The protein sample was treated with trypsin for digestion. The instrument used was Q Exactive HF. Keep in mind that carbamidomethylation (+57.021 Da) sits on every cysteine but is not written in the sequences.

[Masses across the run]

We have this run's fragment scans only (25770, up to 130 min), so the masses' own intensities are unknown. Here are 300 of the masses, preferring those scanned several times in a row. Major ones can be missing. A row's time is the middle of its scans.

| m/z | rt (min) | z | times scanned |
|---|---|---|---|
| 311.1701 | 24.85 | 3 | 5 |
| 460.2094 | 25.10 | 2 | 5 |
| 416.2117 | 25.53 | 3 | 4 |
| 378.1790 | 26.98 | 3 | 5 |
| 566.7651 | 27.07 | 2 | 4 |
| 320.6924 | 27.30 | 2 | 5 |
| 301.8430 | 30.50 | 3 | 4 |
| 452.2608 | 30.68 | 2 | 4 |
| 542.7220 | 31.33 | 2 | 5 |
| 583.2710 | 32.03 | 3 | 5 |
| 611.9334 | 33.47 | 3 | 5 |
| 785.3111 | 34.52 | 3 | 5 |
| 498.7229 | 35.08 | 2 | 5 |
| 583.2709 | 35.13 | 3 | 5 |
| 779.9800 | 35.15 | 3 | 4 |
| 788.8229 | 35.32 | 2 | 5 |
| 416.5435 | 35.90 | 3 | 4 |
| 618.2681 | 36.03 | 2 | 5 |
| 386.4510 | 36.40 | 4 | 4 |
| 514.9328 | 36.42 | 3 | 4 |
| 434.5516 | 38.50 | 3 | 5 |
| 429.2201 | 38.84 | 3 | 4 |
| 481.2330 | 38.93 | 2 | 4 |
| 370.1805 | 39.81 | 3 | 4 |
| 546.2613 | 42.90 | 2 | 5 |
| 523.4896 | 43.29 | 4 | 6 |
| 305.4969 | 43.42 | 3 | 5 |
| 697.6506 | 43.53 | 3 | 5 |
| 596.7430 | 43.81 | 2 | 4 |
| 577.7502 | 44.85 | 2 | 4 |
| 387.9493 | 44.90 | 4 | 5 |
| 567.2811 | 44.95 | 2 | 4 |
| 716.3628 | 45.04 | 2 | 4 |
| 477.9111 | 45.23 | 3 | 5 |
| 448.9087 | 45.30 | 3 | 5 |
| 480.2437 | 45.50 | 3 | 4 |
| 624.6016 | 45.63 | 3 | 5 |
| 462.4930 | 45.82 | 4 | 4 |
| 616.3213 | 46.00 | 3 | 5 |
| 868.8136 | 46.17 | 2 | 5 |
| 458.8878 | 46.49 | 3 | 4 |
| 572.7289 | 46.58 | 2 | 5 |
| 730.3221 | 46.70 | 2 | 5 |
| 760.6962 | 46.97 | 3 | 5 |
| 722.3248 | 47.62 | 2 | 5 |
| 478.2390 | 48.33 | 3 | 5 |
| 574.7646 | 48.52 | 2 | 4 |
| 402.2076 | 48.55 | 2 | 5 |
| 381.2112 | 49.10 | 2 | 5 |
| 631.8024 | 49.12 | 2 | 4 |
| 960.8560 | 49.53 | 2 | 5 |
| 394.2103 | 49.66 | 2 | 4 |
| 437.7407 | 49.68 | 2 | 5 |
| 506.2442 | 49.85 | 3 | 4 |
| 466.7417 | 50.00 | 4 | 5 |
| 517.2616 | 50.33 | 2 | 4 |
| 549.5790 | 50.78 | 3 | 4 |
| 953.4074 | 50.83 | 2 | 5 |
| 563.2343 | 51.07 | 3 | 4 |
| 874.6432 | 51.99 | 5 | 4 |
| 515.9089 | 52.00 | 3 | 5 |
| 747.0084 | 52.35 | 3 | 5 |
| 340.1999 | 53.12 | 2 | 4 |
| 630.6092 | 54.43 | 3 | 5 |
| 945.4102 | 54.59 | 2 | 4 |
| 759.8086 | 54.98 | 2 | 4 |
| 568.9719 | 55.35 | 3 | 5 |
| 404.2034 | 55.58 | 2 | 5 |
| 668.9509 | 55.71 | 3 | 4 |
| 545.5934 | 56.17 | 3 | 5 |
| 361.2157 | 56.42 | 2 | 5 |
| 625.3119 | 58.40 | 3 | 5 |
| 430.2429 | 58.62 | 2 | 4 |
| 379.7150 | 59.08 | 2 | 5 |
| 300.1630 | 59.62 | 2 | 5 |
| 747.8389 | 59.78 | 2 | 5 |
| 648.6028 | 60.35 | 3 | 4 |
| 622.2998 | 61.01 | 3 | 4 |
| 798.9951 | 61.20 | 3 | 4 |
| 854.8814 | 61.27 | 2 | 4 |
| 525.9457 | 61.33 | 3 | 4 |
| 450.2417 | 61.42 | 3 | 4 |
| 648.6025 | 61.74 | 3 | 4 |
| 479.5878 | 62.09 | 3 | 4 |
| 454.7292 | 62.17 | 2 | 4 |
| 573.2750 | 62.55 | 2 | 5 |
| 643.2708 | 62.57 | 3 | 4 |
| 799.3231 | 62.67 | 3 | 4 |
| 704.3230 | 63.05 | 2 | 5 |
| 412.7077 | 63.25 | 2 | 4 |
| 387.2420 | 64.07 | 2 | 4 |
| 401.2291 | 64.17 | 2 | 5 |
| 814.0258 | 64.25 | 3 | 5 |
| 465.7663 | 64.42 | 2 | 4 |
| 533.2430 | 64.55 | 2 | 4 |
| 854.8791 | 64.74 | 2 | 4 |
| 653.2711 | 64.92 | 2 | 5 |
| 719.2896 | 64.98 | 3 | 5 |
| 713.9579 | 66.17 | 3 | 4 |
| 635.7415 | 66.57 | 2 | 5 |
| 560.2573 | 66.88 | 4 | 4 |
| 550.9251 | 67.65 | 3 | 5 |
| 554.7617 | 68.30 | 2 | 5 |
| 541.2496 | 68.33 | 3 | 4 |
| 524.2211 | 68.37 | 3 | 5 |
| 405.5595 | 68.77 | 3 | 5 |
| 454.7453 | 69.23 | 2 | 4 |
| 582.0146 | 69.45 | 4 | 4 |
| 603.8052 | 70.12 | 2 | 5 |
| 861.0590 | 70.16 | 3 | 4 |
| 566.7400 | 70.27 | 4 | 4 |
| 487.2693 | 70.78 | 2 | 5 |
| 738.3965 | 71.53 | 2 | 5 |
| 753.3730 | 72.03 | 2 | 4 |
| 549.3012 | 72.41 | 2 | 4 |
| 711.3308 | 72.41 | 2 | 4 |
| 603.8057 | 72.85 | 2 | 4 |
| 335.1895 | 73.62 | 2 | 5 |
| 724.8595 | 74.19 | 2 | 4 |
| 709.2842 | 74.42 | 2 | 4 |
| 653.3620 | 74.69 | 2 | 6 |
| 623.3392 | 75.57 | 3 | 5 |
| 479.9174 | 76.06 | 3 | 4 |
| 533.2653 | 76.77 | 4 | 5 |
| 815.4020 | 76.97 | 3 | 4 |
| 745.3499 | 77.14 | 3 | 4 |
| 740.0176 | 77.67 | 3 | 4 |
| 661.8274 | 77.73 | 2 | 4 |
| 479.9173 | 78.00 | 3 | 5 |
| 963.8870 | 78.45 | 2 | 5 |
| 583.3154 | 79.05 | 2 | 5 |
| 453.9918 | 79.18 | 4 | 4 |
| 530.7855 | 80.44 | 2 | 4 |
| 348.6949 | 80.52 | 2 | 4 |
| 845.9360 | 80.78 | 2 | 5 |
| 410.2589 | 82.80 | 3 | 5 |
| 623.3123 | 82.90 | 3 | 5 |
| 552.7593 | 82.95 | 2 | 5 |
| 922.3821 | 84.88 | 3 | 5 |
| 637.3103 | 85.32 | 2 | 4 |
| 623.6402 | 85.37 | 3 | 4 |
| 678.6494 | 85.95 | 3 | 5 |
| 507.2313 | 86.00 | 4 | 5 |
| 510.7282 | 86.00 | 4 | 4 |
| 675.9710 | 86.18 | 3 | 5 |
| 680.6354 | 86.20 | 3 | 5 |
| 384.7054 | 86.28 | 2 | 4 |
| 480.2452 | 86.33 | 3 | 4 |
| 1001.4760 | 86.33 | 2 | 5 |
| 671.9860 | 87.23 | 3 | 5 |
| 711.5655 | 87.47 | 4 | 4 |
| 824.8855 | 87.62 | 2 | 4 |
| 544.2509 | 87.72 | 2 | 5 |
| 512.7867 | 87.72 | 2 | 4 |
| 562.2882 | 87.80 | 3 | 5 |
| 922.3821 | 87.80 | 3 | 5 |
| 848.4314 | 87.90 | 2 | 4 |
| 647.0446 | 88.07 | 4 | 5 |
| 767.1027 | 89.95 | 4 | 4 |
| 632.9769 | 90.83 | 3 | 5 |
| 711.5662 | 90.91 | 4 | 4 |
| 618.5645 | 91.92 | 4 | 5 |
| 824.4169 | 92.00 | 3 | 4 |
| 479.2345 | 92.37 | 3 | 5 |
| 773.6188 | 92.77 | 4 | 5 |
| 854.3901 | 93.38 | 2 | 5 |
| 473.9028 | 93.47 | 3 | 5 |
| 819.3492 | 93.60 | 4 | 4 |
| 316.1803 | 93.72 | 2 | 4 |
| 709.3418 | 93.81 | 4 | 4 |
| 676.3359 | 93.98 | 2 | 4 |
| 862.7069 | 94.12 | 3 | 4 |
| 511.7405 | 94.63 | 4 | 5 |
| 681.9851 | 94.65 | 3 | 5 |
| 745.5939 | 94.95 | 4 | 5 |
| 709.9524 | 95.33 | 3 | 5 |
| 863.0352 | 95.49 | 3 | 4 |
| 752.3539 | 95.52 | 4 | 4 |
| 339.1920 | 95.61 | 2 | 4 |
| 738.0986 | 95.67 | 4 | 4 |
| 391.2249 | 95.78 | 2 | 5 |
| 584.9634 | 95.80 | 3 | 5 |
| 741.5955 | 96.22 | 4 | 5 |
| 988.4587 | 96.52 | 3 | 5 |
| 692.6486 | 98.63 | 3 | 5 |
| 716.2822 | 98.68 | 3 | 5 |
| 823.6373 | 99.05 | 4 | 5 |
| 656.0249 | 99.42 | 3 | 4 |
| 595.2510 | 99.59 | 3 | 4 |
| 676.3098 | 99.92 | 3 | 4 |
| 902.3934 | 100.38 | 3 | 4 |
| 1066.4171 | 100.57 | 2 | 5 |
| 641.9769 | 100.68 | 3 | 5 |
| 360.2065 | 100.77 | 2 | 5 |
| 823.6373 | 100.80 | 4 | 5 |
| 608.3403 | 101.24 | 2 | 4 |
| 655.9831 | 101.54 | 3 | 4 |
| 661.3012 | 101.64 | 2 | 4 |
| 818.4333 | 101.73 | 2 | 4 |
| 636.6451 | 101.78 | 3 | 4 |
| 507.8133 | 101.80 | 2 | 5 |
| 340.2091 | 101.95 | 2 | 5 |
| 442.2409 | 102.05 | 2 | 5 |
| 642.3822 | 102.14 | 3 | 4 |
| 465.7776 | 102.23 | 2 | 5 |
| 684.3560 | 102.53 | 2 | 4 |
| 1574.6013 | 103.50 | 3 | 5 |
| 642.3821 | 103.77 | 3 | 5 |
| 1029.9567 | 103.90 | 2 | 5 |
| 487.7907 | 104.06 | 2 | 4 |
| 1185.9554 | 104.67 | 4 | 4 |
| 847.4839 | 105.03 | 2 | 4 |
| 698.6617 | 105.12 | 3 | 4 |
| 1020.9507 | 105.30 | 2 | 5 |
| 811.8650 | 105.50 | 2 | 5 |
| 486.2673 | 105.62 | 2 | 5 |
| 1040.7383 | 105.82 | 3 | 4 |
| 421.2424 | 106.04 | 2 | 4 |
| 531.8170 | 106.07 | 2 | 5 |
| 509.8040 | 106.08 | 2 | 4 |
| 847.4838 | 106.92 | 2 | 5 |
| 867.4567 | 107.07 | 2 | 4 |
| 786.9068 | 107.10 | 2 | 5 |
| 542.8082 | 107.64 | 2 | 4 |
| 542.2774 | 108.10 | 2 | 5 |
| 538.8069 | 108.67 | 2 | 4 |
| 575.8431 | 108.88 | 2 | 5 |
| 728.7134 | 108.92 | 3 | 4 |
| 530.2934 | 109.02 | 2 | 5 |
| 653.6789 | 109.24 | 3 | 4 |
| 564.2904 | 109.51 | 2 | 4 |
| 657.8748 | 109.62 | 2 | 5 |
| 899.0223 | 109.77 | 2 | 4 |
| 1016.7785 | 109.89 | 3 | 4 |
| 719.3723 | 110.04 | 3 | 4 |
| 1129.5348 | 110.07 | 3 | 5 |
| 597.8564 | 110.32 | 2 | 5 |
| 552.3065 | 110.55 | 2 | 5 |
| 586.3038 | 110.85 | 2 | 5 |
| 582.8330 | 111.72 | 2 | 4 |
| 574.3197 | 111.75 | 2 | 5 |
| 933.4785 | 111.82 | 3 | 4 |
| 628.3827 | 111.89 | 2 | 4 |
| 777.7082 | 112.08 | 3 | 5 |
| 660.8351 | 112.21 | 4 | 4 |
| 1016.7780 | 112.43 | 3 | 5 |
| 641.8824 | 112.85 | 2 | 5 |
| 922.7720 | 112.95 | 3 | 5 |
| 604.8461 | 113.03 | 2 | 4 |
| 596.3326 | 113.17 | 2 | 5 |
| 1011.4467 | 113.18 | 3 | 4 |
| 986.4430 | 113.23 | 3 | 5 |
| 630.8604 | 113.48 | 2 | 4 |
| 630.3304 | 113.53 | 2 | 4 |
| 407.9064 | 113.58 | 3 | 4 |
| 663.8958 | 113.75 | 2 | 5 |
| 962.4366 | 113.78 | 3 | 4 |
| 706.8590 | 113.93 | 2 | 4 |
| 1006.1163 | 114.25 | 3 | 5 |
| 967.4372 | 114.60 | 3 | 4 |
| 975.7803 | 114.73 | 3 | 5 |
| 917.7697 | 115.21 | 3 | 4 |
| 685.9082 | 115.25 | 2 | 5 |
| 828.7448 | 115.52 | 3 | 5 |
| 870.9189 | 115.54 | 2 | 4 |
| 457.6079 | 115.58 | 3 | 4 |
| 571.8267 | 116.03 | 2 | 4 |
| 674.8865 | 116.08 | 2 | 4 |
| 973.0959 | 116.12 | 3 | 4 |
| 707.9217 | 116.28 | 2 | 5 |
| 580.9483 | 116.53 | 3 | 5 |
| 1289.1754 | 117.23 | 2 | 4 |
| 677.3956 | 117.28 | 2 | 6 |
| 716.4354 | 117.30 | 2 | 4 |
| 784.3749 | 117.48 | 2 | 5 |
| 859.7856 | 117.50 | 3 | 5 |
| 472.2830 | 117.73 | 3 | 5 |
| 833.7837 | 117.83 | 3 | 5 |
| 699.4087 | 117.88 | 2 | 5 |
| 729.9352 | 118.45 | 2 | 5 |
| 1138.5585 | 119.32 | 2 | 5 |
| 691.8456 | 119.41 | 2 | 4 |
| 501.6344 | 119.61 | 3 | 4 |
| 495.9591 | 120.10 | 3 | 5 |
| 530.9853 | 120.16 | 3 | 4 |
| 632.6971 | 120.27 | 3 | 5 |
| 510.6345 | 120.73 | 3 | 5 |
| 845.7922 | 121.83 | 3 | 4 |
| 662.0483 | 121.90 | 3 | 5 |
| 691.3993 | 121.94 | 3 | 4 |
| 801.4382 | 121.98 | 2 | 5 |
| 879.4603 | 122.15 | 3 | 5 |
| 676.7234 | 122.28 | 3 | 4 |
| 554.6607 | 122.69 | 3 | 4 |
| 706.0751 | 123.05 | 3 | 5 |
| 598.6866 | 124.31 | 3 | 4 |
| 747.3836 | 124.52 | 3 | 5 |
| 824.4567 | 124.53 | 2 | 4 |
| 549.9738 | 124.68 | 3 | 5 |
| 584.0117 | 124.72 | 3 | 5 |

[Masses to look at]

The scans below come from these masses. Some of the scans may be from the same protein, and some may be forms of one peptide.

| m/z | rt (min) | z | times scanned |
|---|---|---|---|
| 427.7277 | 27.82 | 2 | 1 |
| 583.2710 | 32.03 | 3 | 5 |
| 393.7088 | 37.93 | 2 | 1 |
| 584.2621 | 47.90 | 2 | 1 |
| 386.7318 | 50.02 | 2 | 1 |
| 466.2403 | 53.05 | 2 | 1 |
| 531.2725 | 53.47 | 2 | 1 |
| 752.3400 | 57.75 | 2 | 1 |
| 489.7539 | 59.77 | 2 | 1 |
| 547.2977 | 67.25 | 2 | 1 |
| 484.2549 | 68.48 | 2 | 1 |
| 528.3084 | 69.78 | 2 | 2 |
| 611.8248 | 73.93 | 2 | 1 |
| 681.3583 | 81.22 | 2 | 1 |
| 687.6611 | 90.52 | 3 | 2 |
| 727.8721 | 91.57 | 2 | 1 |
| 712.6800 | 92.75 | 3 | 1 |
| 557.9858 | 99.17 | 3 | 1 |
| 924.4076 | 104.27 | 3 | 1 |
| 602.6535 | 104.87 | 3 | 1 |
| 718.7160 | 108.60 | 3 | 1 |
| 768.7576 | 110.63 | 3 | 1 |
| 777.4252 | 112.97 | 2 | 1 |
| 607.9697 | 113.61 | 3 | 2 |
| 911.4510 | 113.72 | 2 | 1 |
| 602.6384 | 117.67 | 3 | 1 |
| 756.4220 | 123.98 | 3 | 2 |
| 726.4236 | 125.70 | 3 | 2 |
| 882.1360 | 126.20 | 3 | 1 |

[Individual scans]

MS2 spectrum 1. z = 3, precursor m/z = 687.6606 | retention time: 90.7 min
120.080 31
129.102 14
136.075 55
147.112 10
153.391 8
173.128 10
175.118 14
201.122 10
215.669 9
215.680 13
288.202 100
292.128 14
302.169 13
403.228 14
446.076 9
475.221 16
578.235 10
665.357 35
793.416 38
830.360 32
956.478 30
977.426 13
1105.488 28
Assigned peaks: y1 (175.118); y2 (288.202); y3 (403.228); y5 (665.357); y6 (793.416); y7 (956.478); b2 (201.122); b7 (830.360); b8 (977.426); b9 (1105.488); a2 (173.128); int QY (292.128); Imm-F (120.080); Imm-Y (136.075)
Assignment: LSNERDDFQYQYVDIR [99%]

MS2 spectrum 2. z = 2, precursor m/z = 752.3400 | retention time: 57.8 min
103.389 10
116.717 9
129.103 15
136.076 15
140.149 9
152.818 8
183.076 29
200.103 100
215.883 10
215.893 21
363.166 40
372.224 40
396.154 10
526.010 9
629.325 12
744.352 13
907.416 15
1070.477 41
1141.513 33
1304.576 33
Assigned peaks: y4 (372.224); y6 (629.325); y7 (744.352); y8 (907.416); y9 (1070.477); y10 (1141.513); y11 (1304.576); b2 (200.103); b3 (363.166); y1-H2O (129.103); b2-NH3 (183.076); Imm-Y (136.076)
Assignment: AQYAYYDQQ[Deamidated]GPAK [55%]; AQYAYYDQ[Deamidated]QGPAK [45%]

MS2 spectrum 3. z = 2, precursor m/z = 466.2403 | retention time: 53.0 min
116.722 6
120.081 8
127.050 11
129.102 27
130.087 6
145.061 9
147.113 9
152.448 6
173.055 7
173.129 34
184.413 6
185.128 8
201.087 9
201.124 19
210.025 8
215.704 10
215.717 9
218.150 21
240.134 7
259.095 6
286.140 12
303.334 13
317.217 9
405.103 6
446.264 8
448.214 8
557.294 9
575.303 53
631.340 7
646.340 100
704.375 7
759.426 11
Assigned peaks: y1 (147.113); y2 (218.150); y3 (317.217); y4 (446.264); y5 (575.303); y6 (646.340); y7 (759.426); b2 (173.055); b3 (286.140); y1-H2O (129.102); y1-NH3 (130.087); y2-NH3 (201.124); y5-H2O (557.294); a2 (145.061); int LA (185.128); int AE (201.087); int EE (259.095)
Assignment: GDLAEEVAK [99%]

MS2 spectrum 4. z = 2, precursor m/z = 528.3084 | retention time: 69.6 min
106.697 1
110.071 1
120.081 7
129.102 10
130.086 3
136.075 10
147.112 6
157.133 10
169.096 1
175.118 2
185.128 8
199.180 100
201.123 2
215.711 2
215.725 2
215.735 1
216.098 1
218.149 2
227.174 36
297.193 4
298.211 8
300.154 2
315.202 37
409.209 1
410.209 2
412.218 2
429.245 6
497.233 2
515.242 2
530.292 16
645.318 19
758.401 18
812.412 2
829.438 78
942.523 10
Assigned peaks: y1 (147.112); y2 (218.149); y3 (315.202); y4 (429.245); y5 (530.292); y6 (645.318); y7 (758.401); y8 (829.438); y9 (942.523); b2 (227.174); b3 (298.211); y1-H2O (129.102); y1-NH3 (130.086); y2-NH3 (201.123); y3-H2O (297.193); y4-NH3 (412.218); y8-NH3 (812.412); a2 (199.180); int IA-CO (157.133); int PA (169.096); int IA (185.128); int TN (216.098); int AID (300.154)
Assignment: IIAIDTNPAK [99%]

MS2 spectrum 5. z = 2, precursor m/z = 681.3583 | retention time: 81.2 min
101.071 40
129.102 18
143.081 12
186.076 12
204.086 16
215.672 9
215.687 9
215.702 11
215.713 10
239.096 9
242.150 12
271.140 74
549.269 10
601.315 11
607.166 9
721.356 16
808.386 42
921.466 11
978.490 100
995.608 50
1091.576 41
Assigned peaks: y4 (549.269); y6 (721.356); y7 (808.386); y8 (921.466); y9 (978.490); y10 (1091.576); b2 (143.081); b3 (271.140); y1-H2O (129.102); y11-H2O++ (601.315); int QL (242.150); Imm-Q (101.071)
Assignment: AAQLGLSTACIEK [99%]

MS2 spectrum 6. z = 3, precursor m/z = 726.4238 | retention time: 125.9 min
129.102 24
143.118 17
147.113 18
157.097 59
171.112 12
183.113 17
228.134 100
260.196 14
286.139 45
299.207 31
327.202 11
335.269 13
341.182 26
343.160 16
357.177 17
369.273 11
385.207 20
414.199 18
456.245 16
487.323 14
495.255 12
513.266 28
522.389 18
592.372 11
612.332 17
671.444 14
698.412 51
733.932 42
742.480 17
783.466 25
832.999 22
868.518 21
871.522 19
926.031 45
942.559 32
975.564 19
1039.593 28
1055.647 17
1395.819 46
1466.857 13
Assigned peaks: y1 (147.113); y2 (260.196); y4 (487.323); y6 (671.444); y7 (742.480); y8 (871.522); y9 (942.559); y10 (1055.647); y11++ (592.372); y13 (1395.819); y13++ (698.412); y14 (1466.857); y14++ (733.932); y15++ (783.466); y16++ (832.999); y17++ (868.518); y18++ (926.031); y19++ (975.564); y21++ (1039.593); b2 (157.097); b3 (228.134); b4 (327.202); b6 (513.266); b7 (612.332); b6-H2O (495.255); a2 (129.102); a4 (299.207); int AV-CO (143.118); int AV (171.112); int AVD (286.139); int PDK (341.182); int GAVD (343.160); int AVDA (357.177); int VDAV (385.207)
Assignment: VGAVDAVVAPDKLAEAALNLIK [99%]

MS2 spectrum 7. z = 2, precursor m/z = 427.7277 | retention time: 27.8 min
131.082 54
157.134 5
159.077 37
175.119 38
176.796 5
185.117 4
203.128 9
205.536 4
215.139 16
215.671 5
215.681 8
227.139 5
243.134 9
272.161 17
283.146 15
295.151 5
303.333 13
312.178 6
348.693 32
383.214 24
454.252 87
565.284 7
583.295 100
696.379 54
Assigned peaks: y1 (175.119); y2 (312.178); y3 (383.214); y4 (454.252); y5 (583.295); y6 (696.379); y6++ (348.693); b2 (159.077); b3 (272.161); y2-NH3 (295.151); y5-H2O (565.284); y5-H2O++ (283.146); a2 (131.082); int LE-CO (215.139); int LE (243.134)
Assignment: SALEAAHR [99%]

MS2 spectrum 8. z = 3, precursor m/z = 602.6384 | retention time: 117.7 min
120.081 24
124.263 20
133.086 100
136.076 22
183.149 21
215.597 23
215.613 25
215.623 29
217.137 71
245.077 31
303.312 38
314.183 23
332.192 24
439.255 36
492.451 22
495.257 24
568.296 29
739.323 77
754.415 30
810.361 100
Assigned peaks: y3 (332.192); y4 (495.257); y6 (739.323); y7 (810.361); b7 (754.415); y3-H2O (314.183); a2 (217.137); int DE (245.077); int PILD (439.255); int PILDE (568.296); Imm-Y (136.076)
Assignment: MIAPILDEIADEYQGK [90%]

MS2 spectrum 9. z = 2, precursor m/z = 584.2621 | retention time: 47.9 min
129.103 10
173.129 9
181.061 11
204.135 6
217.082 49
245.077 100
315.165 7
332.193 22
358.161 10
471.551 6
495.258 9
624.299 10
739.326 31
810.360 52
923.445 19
Relative to scan 8, the neutral mass is about 638.38 Da lighter. The peaks in common include scan 8's y3, y4, y6 and y7.
Assigned peaks: y2 (204.135); y3 (332.193); y4 (495.258); y5 (624.299); y6 (739.326); y7 (810.360); y8 (923.445); b2 (245.077); b3 (358.161); y1-H2O (129.103); y3-NH3 (315.165); a2 (217.082)
Assignment: DEIADEYQGK [99%]

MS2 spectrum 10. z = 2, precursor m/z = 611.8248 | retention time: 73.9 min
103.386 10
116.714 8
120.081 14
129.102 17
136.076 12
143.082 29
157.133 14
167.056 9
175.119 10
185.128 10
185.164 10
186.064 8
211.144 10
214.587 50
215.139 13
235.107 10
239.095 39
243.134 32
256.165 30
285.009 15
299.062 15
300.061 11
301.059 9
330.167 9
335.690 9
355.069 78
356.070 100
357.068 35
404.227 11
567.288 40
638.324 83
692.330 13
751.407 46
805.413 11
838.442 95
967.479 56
Assigned peaks: y1 (175.119); y3 (404.227); y4 (567.288); y5 (638.324); y6 (751.407); y7 (838.442); y8 (967.479); b2 (143.082); b3 (256.165); int AL-CO (157.133); int AL (185.128); int LE-CO (215.139); int AY (235.107); int LE (243.134); int LES (330.167); Imm-Y (136.076)
Assignment: AALESIAYQTR [99%]

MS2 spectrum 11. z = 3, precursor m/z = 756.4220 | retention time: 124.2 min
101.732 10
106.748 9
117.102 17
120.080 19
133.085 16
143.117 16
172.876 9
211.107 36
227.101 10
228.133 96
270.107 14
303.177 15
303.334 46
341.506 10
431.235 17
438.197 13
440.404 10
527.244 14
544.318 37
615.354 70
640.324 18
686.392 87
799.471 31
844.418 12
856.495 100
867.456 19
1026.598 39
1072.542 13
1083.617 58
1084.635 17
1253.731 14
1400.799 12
Assigned peaks: y3 (303.177); y4 (431.235); y5 (544.318); y6 (615.354); y7 (686.392); y8 (799.471); y9 (856.495); y11 (1026.598); y12 (1083.617); y14 (1253.731); y15 (1400.799); b2 (228.133); b9 (867.456); b2-NH3 (211.107); int PGD (270.107); int PGDSVA (527.244); Imm-F (120.080)
Assignment: VQPGDSVAIFGLGGIGLAAIQGAR [99%]

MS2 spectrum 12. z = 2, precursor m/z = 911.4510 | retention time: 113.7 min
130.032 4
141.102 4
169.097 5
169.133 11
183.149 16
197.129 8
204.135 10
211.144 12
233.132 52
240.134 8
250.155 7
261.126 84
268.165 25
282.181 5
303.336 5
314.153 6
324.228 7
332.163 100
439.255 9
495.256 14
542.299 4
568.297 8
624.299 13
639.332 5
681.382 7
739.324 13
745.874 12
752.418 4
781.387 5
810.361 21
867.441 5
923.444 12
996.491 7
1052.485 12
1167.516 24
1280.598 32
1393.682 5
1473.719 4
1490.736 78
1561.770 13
Relative to scan 8, the neutral mass is about 15.99 Da heavier. The peaks in common include that scan's y4, y6 and y7.
Assigned peaks: y2 (204.135); y4 (495.256); y5 (624.299); y6 (739.324); y7 (810.361); y8 (923.444); y9 (1052.485); y10 (1167.516); y11 (1280.598); y12 (1393.682); y13++ (745.874); y14 (1561.770); y14++ (781.387); b2 (261.126); b3 (332.163); b5 (542.299); y13-NH3 (1473.719); b2-CH4SO (197.129); b3-CH4SO (268.165); b3-H2O (314.153); a2 (233.132); int AP-CO (141.102); int AP (169.097); int PI-CO (183.149); int PI (211.144); int IAP (282.181); int PIL (324.228); int PILD (439.255); int PILDE (568.297); int PILDEI (681.382)
Assignment: M[Oxidation]IAPILDEIADEYQGK [99%]

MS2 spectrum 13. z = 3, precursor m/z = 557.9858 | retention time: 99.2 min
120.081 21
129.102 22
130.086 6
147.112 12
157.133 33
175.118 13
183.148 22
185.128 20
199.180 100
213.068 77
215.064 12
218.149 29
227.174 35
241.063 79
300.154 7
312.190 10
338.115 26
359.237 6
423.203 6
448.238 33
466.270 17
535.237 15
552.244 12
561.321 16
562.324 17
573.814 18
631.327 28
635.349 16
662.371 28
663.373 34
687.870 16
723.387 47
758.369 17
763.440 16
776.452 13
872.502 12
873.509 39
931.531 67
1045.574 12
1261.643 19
Against scan 4, this peptide measures about 616.33 Da heavier. Recurring here: that scan's b2. Moved by the same mass: scan 4's y1 to 763.440 (y6 here), y3 to 931.531 (y8 here), y4 to 1045.574 (y9 here), y6 to 1261.643 (y11 here).
Assigned peaks: y1 (175.118); y3 (359.237); y5 (635.349); y6 (763.440); y8 (931.531); y8++ (466.270); y9 (1045.574); y10++ (573.814); y11 (1261.643); y11++ (631.327); y12++ (687.870); y13++ (723.387); b2 (227.174); a2 (199.180); int IA-CO (157.133); int IA (185.128); int AID (300.154); Imm-F (120.081)
Assignment: IIAIDTNPAKFELAR [99%]

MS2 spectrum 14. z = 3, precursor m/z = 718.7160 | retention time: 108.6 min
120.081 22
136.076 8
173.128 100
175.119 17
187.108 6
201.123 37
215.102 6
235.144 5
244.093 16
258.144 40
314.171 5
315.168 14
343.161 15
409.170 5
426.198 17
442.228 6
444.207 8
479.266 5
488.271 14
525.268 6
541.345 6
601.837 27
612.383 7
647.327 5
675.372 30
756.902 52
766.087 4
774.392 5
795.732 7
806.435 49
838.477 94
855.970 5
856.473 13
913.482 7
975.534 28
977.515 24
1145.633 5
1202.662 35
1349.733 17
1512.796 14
Assigned peaks: y1 (175.119); y5 (541.345); y6 (612.383); y8 (838.477); y9 (975.534); y9++ (488.271); y11 (1145.633); y12 (1202.662); y12++ (601.837); y13 (1349.733); y13++ (675.372); y14 (1512.796); y14++ (756.902); y15++ (806.435); y16++ (855.970); y17++ (913.482); y19++ (977.515); b2 (201.123); b3 (258.144); b5 (444.207); y9-H2O++ (479.266); b5-H2O (426.198); b6-H2O (525.268); a2 (173.128); int DV-CO (187.108); int DV (215.102); int GAD (244.093); int DVV (314.171); int GADV (343.161); Imm-F (120.081); Imm-Y (136.076)
Assignment: SIGADVVYFGGLHPEAGPLVR [99%]

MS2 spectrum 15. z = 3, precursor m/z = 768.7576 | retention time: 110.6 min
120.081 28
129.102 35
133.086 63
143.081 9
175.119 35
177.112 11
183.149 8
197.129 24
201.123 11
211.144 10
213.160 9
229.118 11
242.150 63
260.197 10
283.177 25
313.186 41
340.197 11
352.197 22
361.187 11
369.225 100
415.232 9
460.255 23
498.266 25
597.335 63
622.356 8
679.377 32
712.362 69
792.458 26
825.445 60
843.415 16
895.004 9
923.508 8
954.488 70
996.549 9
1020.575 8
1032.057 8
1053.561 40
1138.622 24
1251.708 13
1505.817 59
Assigned peaks: y1 (175.119); y3 (369.225); y4 (498.266); y5 (597.335); y6 (712.362); y7 (825.445); y8 (954.488); y9 (1053.561); y13 (1505.817); y18++ (996.549); y19++ (1032.057); b2 (143.081); b3 (242.150); b4 (313.186); b5 (460.255); b12 (1138.622); b13 (1251.708); y3-NH3 (352.197); b18-H2O++ (895.004); int PL-CO (183.149); int VE-CO (201.123); int PL (211.144); int IV (213.160); int VE (229.118); int PGK (283.177); int GPGK (340.197); int PGKPLE (622.356); Imm-F (120.081)
Assignment: AAVAFGPGKPLEIVEIDVEPPR [99%]

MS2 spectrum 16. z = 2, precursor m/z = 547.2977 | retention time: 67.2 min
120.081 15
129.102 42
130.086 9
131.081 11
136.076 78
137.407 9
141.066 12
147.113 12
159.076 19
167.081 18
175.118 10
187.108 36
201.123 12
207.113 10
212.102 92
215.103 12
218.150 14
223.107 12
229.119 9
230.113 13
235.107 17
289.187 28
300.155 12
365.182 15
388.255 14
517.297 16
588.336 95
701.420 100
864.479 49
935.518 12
Assigned peaks: y1 (147.113); y2 (218.150); y3 (289.187); y4 (388.255); y5 (517.297); y6 (588.336); y7 (701.420); y8 (864.479); y9 (935.518); b2 (159.076); b3 (230.113); y1-H2O (129.102); y1-NH3 (130.086); y2-NH3 (201.123); b2-H2O (141.066); b3-H2O (212.102); a2 (131.081); int AY-CO (207.113); int EV (229.119); int AY (235.107); int AEV (300.155); Imm-Y (136.076)
Assignment: ASAYIAEVAAK [99%]

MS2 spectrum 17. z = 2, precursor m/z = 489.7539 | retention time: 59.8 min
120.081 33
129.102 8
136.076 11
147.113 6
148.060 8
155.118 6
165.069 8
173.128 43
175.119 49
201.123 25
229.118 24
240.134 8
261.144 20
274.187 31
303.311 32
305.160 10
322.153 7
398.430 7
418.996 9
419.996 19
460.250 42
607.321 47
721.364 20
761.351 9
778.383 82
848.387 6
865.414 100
Assigned peaks: y1 (175.119); y2 (274.187); y4 (460.250); y5 (607.321); y6 (721.364); y7 (778.383); y8 (865.414); b2 (201.123); y7-NH3 (761.351); y8-NH3 (848.387); b3-H2O (240.134); a2 (173.128); int EV (229.118); Imm-F (120.081)
Assignment: LSGNFGEVR [99%]

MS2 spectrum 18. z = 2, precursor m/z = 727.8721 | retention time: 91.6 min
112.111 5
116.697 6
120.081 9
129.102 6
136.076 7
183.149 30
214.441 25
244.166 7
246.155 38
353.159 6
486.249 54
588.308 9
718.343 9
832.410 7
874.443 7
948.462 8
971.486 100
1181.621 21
Assigned peaks: y2 (246.155); y6 (588.308); y9 (874.443); y10 (971.486); y10++ (486.249); y12 (1181.621); b3-H2O (353.159)
Assignment: WSPLPTNAGAVDAR [90%]

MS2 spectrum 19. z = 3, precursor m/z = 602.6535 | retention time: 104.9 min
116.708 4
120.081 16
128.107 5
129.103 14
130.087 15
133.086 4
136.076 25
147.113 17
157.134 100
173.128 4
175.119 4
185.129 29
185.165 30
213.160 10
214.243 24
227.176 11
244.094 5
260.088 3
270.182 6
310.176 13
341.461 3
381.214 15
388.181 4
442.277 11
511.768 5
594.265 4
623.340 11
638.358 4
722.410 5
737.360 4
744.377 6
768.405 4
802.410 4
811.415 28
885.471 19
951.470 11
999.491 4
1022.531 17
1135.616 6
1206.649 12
Assigned peaks: y1 (147.113); y2 (310.176); y3 (381.214); y5 (623.340); y6 (722.410); y8 (1022.531); y8++ (511.768); y9 (1135.616); y10 (1206.649); y15++ (811.415); b2 (185.129); y1-H2O (129.103); y1-NH3 (130.087); y15-H2O++ (802.410); a2 (157.134); int VL-CO (185.165); int VL (213.160); int SGD (260.088); Imm-F (120.081); Imm-Y (136.076)
Assignment: ALSGDGVALH[Oxidation]FVLEAYK [35%]

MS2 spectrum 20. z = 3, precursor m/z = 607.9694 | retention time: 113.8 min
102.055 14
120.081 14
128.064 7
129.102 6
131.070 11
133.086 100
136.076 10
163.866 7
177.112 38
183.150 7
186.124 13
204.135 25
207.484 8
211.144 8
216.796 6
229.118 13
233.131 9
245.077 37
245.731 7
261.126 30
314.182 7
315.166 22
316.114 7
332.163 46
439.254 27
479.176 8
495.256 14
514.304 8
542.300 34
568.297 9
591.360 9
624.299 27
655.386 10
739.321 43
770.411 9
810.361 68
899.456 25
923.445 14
The same neutral mass as scan 12, at another charge and at about the same time. Shared peaks include scan 12's b3, b5, y2, y4, y5, y6, y7 and y8.
Assigned peaks: y2 (204.135); y4 (495.256); y5 (624.299); y6 (739.321); y7 (810.361); y8 (923.445); b2 (261.126); b3 (332.163); b5 (542.300); b6 (655.386); b7 (770.411); b8 (899.456); y1-H2O (129.102); y2-H2O (186.124); y3-H2O (314.182); y3-NH3 (315.166); a2 (233.131); a5 (514.304); int PI-CO (183.150); int PI (211.144); int LD (229.118); int DE (245.077); int ADE (316.114); int PILD (439.254); int ADEY (479.176); int PILDE (568.297); Imm-E (102.055); Imm-Y (136.076)
Assignment: M[Oxidation]IAPILDEIADEYQGK [99%]

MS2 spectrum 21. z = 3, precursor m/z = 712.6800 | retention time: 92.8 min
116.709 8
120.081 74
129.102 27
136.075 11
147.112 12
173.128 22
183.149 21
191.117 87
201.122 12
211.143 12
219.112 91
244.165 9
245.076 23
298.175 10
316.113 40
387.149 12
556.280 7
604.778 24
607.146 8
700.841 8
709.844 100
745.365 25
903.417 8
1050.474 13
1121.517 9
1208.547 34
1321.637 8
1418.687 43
Assigned peaks: y1 (147.112); y10 (1050.474); y11 (1121.517); y12 (1208.547); y12++ (604.778); y13 (1321.637); y14 (1418.687); y14++ (709.844); y15++ (745.365); b2 (219.112); y1-H2O (129.102); y14-H2O++ (700.841); a2 (191.117); int LS-CO (173.128); int PL-CO (183.149); int LS (201.122); int PL (211.143); int DE (245.076); int PLS (298.175); int DEA (316.113); int DEAA (387.149); Imm-F (120.081); Imm-Y (136.075)
Assignment: AFLDEAAPLSAGSHAE[Methyl]STGYK [35%]

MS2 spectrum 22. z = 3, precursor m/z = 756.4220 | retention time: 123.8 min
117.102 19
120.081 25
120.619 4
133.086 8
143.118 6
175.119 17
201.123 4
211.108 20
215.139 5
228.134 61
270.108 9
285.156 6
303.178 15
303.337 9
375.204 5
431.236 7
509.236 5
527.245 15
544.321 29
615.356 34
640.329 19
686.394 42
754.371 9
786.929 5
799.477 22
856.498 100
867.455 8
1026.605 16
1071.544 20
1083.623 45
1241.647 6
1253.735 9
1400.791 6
The same precursor as scan 11 and at about the same time. The peaks in common include that scan's y6, y7, y8, y9, y11, y12, y14 and y15.
Assigned peaks: y1 (175.119); y3 (303.178); y4 (431.236); y5 (544.321); y6 (615.356); y7 (686.394); y8 (799.477); y9 (856.498); y11 (1026.605); y12 (1083.623); y14 (1253.735); y15 (1400.791); b2 (228.134); b8 (754.371); b9 (867.455); b11 (1071.544); b13 (1241.647); b2-NH3 (211.108); int PGD (270.108); int GLGG (285.156); int FGLG (375.204); int PGDSVA (527.245); Imm-F (120.081)
Assignment: VQPGDSVAIFGLGGIGLAAIQGAR [99%]

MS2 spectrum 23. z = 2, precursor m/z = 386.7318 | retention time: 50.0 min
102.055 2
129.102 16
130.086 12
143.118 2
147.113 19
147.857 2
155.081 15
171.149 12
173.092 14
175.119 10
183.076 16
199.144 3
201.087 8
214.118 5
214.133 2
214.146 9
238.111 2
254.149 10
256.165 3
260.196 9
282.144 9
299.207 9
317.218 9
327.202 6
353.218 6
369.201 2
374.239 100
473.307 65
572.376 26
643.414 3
Assigned peaks: y1 (147.113); y2 (260.196); y3 (374.239); y4 (473.307); y5 (572.376); y6 (643.414); b2 (201.087); y1-H2O (129.102); y1-NH3 (130.086); b2-H2O (183.076); b3-H2O (282.144); a1 (102.055); a2 (173.092); int VV-CO (171.149); int VV (199.144); int VN (214.118); int VNL (327.202)
Assignment: EAVVNLK [95%]

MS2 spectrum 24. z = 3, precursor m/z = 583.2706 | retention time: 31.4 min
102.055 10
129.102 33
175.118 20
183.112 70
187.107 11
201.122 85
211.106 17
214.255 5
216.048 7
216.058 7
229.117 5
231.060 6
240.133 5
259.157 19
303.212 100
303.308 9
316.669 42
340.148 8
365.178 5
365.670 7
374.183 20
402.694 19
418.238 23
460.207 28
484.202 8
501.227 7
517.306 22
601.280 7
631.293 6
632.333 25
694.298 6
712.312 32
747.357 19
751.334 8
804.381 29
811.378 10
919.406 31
Assigned peaks: nothing assigned
Assignment: unidentified

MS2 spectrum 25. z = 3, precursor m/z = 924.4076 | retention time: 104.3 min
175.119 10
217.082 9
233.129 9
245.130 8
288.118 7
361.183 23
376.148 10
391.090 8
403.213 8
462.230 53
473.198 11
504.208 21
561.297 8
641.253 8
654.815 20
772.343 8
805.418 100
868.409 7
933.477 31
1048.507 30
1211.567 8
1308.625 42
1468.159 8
Assigned peaks: y1 (175.119); y3 (361.183); y4 (462.230); y5 (561.297); y7 (805.418); y7++ (403.213); y8 (933.477); y9 (1048.507); y10 (1211.567); y11 (1308.625); y11++ (654.815); b2 (217.082); b3 (288.118); b5 (473.198); b8 (772.343); b7-H2O (641.253); b9-NH3 (868.409); int PF (245.130); int DPY (376.148); int DCD (391.090); int PYDQ (504.208)
Assignment: TDANAADLLTSDCDPYDQPFVTGER [99%]

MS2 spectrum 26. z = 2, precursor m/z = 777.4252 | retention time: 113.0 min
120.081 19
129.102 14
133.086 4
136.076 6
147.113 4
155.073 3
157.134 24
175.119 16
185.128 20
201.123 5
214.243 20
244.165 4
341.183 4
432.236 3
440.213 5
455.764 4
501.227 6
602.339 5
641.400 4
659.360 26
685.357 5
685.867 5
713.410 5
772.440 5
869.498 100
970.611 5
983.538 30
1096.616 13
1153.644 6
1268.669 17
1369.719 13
Assigned peaks: y1 (175.119); y3 (432.236); y5 (602.339); y6 (659.360); y7 (772.440); y8 (869.498); y9 (983.538); y10 (1096.616); y11 (1153.644); y12 (1268.669); y13 (1369.719); b2 (185.128); b7 (685.357); b5-H2O (440.213); a2 (157.134)
Assignment: ALTN[Deamidated]GLNPLGGIWAR [99%]

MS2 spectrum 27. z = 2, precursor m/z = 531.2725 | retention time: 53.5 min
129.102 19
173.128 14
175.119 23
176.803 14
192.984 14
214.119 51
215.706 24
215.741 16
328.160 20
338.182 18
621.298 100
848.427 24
Assigned peaks: y1 (175.119); y2 (338.182); y5 (621.298); y7 (848.427); b2 (214.119); b3 (328.160)
Assignment: VNNLPGEYR [99%]

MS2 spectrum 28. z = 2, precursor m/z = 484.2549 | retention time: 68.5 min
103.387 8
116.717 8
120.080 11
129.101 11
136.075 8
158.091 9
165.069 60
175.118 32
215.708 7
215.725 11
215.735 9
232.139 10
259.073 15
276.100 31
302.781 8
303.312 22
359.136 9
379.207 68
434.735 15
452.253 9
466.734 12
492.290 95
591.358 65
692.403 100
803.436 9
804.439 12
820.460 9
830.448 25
Assigned peaks: y1 (175.118); y2 (232.139); y3 (379.207); y4 (492.290); y5 (591.358); y6 (692.403); y7 (820.460); b2 (276.100); y1-NH3 (158.091); y7-NH3 (803.436); b2-NH3 (259.073); b3-H2O (359.136); p-CH4SO++ (452.253); Imm-F (120.080)
Assignment: M[Oxidation]QTVIFGR [99%]

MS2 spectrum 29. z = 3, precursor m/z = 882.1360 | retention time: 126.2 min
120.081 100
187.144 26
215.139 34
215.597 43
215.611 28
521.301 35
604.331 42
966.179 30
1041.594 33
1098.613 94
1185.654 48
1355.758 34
Assigned peaks: y6 (604.331); y10 (1041.594); y10++ (521.301); y11 (1098.613); y12 (1185.654); y14 (1355.758); b2 (215.139); a2 (187.144); Imm-F (120.081)
Assignment: TLADALN[Deamidated]GADVFVGLSGPNLLSAEGLK selected as M+1 [60%]

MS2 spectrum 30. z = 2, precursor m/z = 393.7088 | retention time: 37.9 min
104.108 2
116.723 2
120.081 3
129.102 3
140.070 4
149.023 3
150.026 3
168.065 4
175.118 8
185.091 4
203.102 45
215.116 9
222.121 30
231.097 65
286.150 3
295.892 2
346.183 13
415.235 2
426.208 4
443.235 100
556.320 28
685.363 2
Assigned peaks: y1 (175.118); y3 (346.183); y4 (443.235); y4++ (222.121); y5 (556.320); y6 (685.363); b2 (231.097); y4-NH3 (426.208); a2 (203.102)
Assignment: TELPGNR [99%]

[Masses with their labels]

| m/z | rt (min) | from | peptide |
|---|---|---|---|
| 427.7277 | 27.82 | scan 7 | SALEAAHR |
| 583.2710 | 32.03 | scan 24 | unknown |
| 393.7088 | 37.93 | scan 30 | TELPGNR |
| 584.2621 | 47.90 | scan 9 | DEIADEYQGK |
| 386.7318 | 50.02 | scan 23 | EAVVNLK |
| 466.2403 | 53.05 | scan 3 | GDLAEEVAK |
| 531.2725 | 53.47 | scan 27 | VNNLPGEYR |
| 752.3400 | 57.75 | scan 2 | AQYAYYDQQ[Deamidated]GPAK (site uncertain) |
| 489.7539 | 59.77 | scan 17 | LSGNFGEVR |
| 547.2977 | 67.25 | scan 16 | ASAYIAEVAAK |
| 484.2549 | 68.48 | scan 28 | M[Oxidation]QTVIFGR |
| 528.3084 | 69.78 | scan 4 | IIAIDTNPAK |
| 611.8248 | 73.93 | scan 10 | AALESIAYQTR |
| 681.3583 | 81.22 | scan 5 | AAQLGLSTACIEK |
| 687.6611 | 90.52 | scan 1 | LSNERDDFQYQYVDIR |
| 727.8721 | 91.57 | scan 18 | WSPLPTNAGAVDAR |
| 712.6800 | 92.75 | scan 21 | AFLDEAAPLSAGSHAE[Methyl]STGYK (only a guess) |
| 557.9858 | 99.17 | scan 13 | IIAIDTNPAKFELAR |
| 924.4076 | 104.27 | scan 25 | TDANAADLLTSDCDPYDQPFVTGER |
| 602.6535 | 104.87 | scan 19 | ALSGDGVALH[Oxidation]FVLEAYK (only a guess) |
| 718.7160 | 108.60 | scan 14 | SIGADVVYFGGLHPEAGPLVR |
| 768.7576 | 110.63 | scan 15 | AAVAFGPGKPLEIVEIDVEPPR |
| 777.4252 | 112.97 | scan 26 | ALTN[Deamidated]GLNPLGGIWAR |
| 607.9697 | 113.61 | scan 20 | M[Oxidation]IAPILDEIADEYQGK |
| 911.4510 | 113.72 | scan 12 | M[Oxidation]IAPILDEIADEYQGK |
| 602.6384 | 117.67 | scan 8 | MIAPILDEIADEYQGK |
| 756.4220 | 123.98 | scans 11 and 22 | VQPGDSVAIFGLGGIGLAAIQGAR |
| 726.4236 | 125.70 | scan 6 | VGAVDAVVAPDKLAEAALNLIK |
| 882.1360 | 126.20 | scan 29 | TLADALN[Deamidated]GADVFVGLSGPNLLSAEGLK selected as M+1 (uncertain) |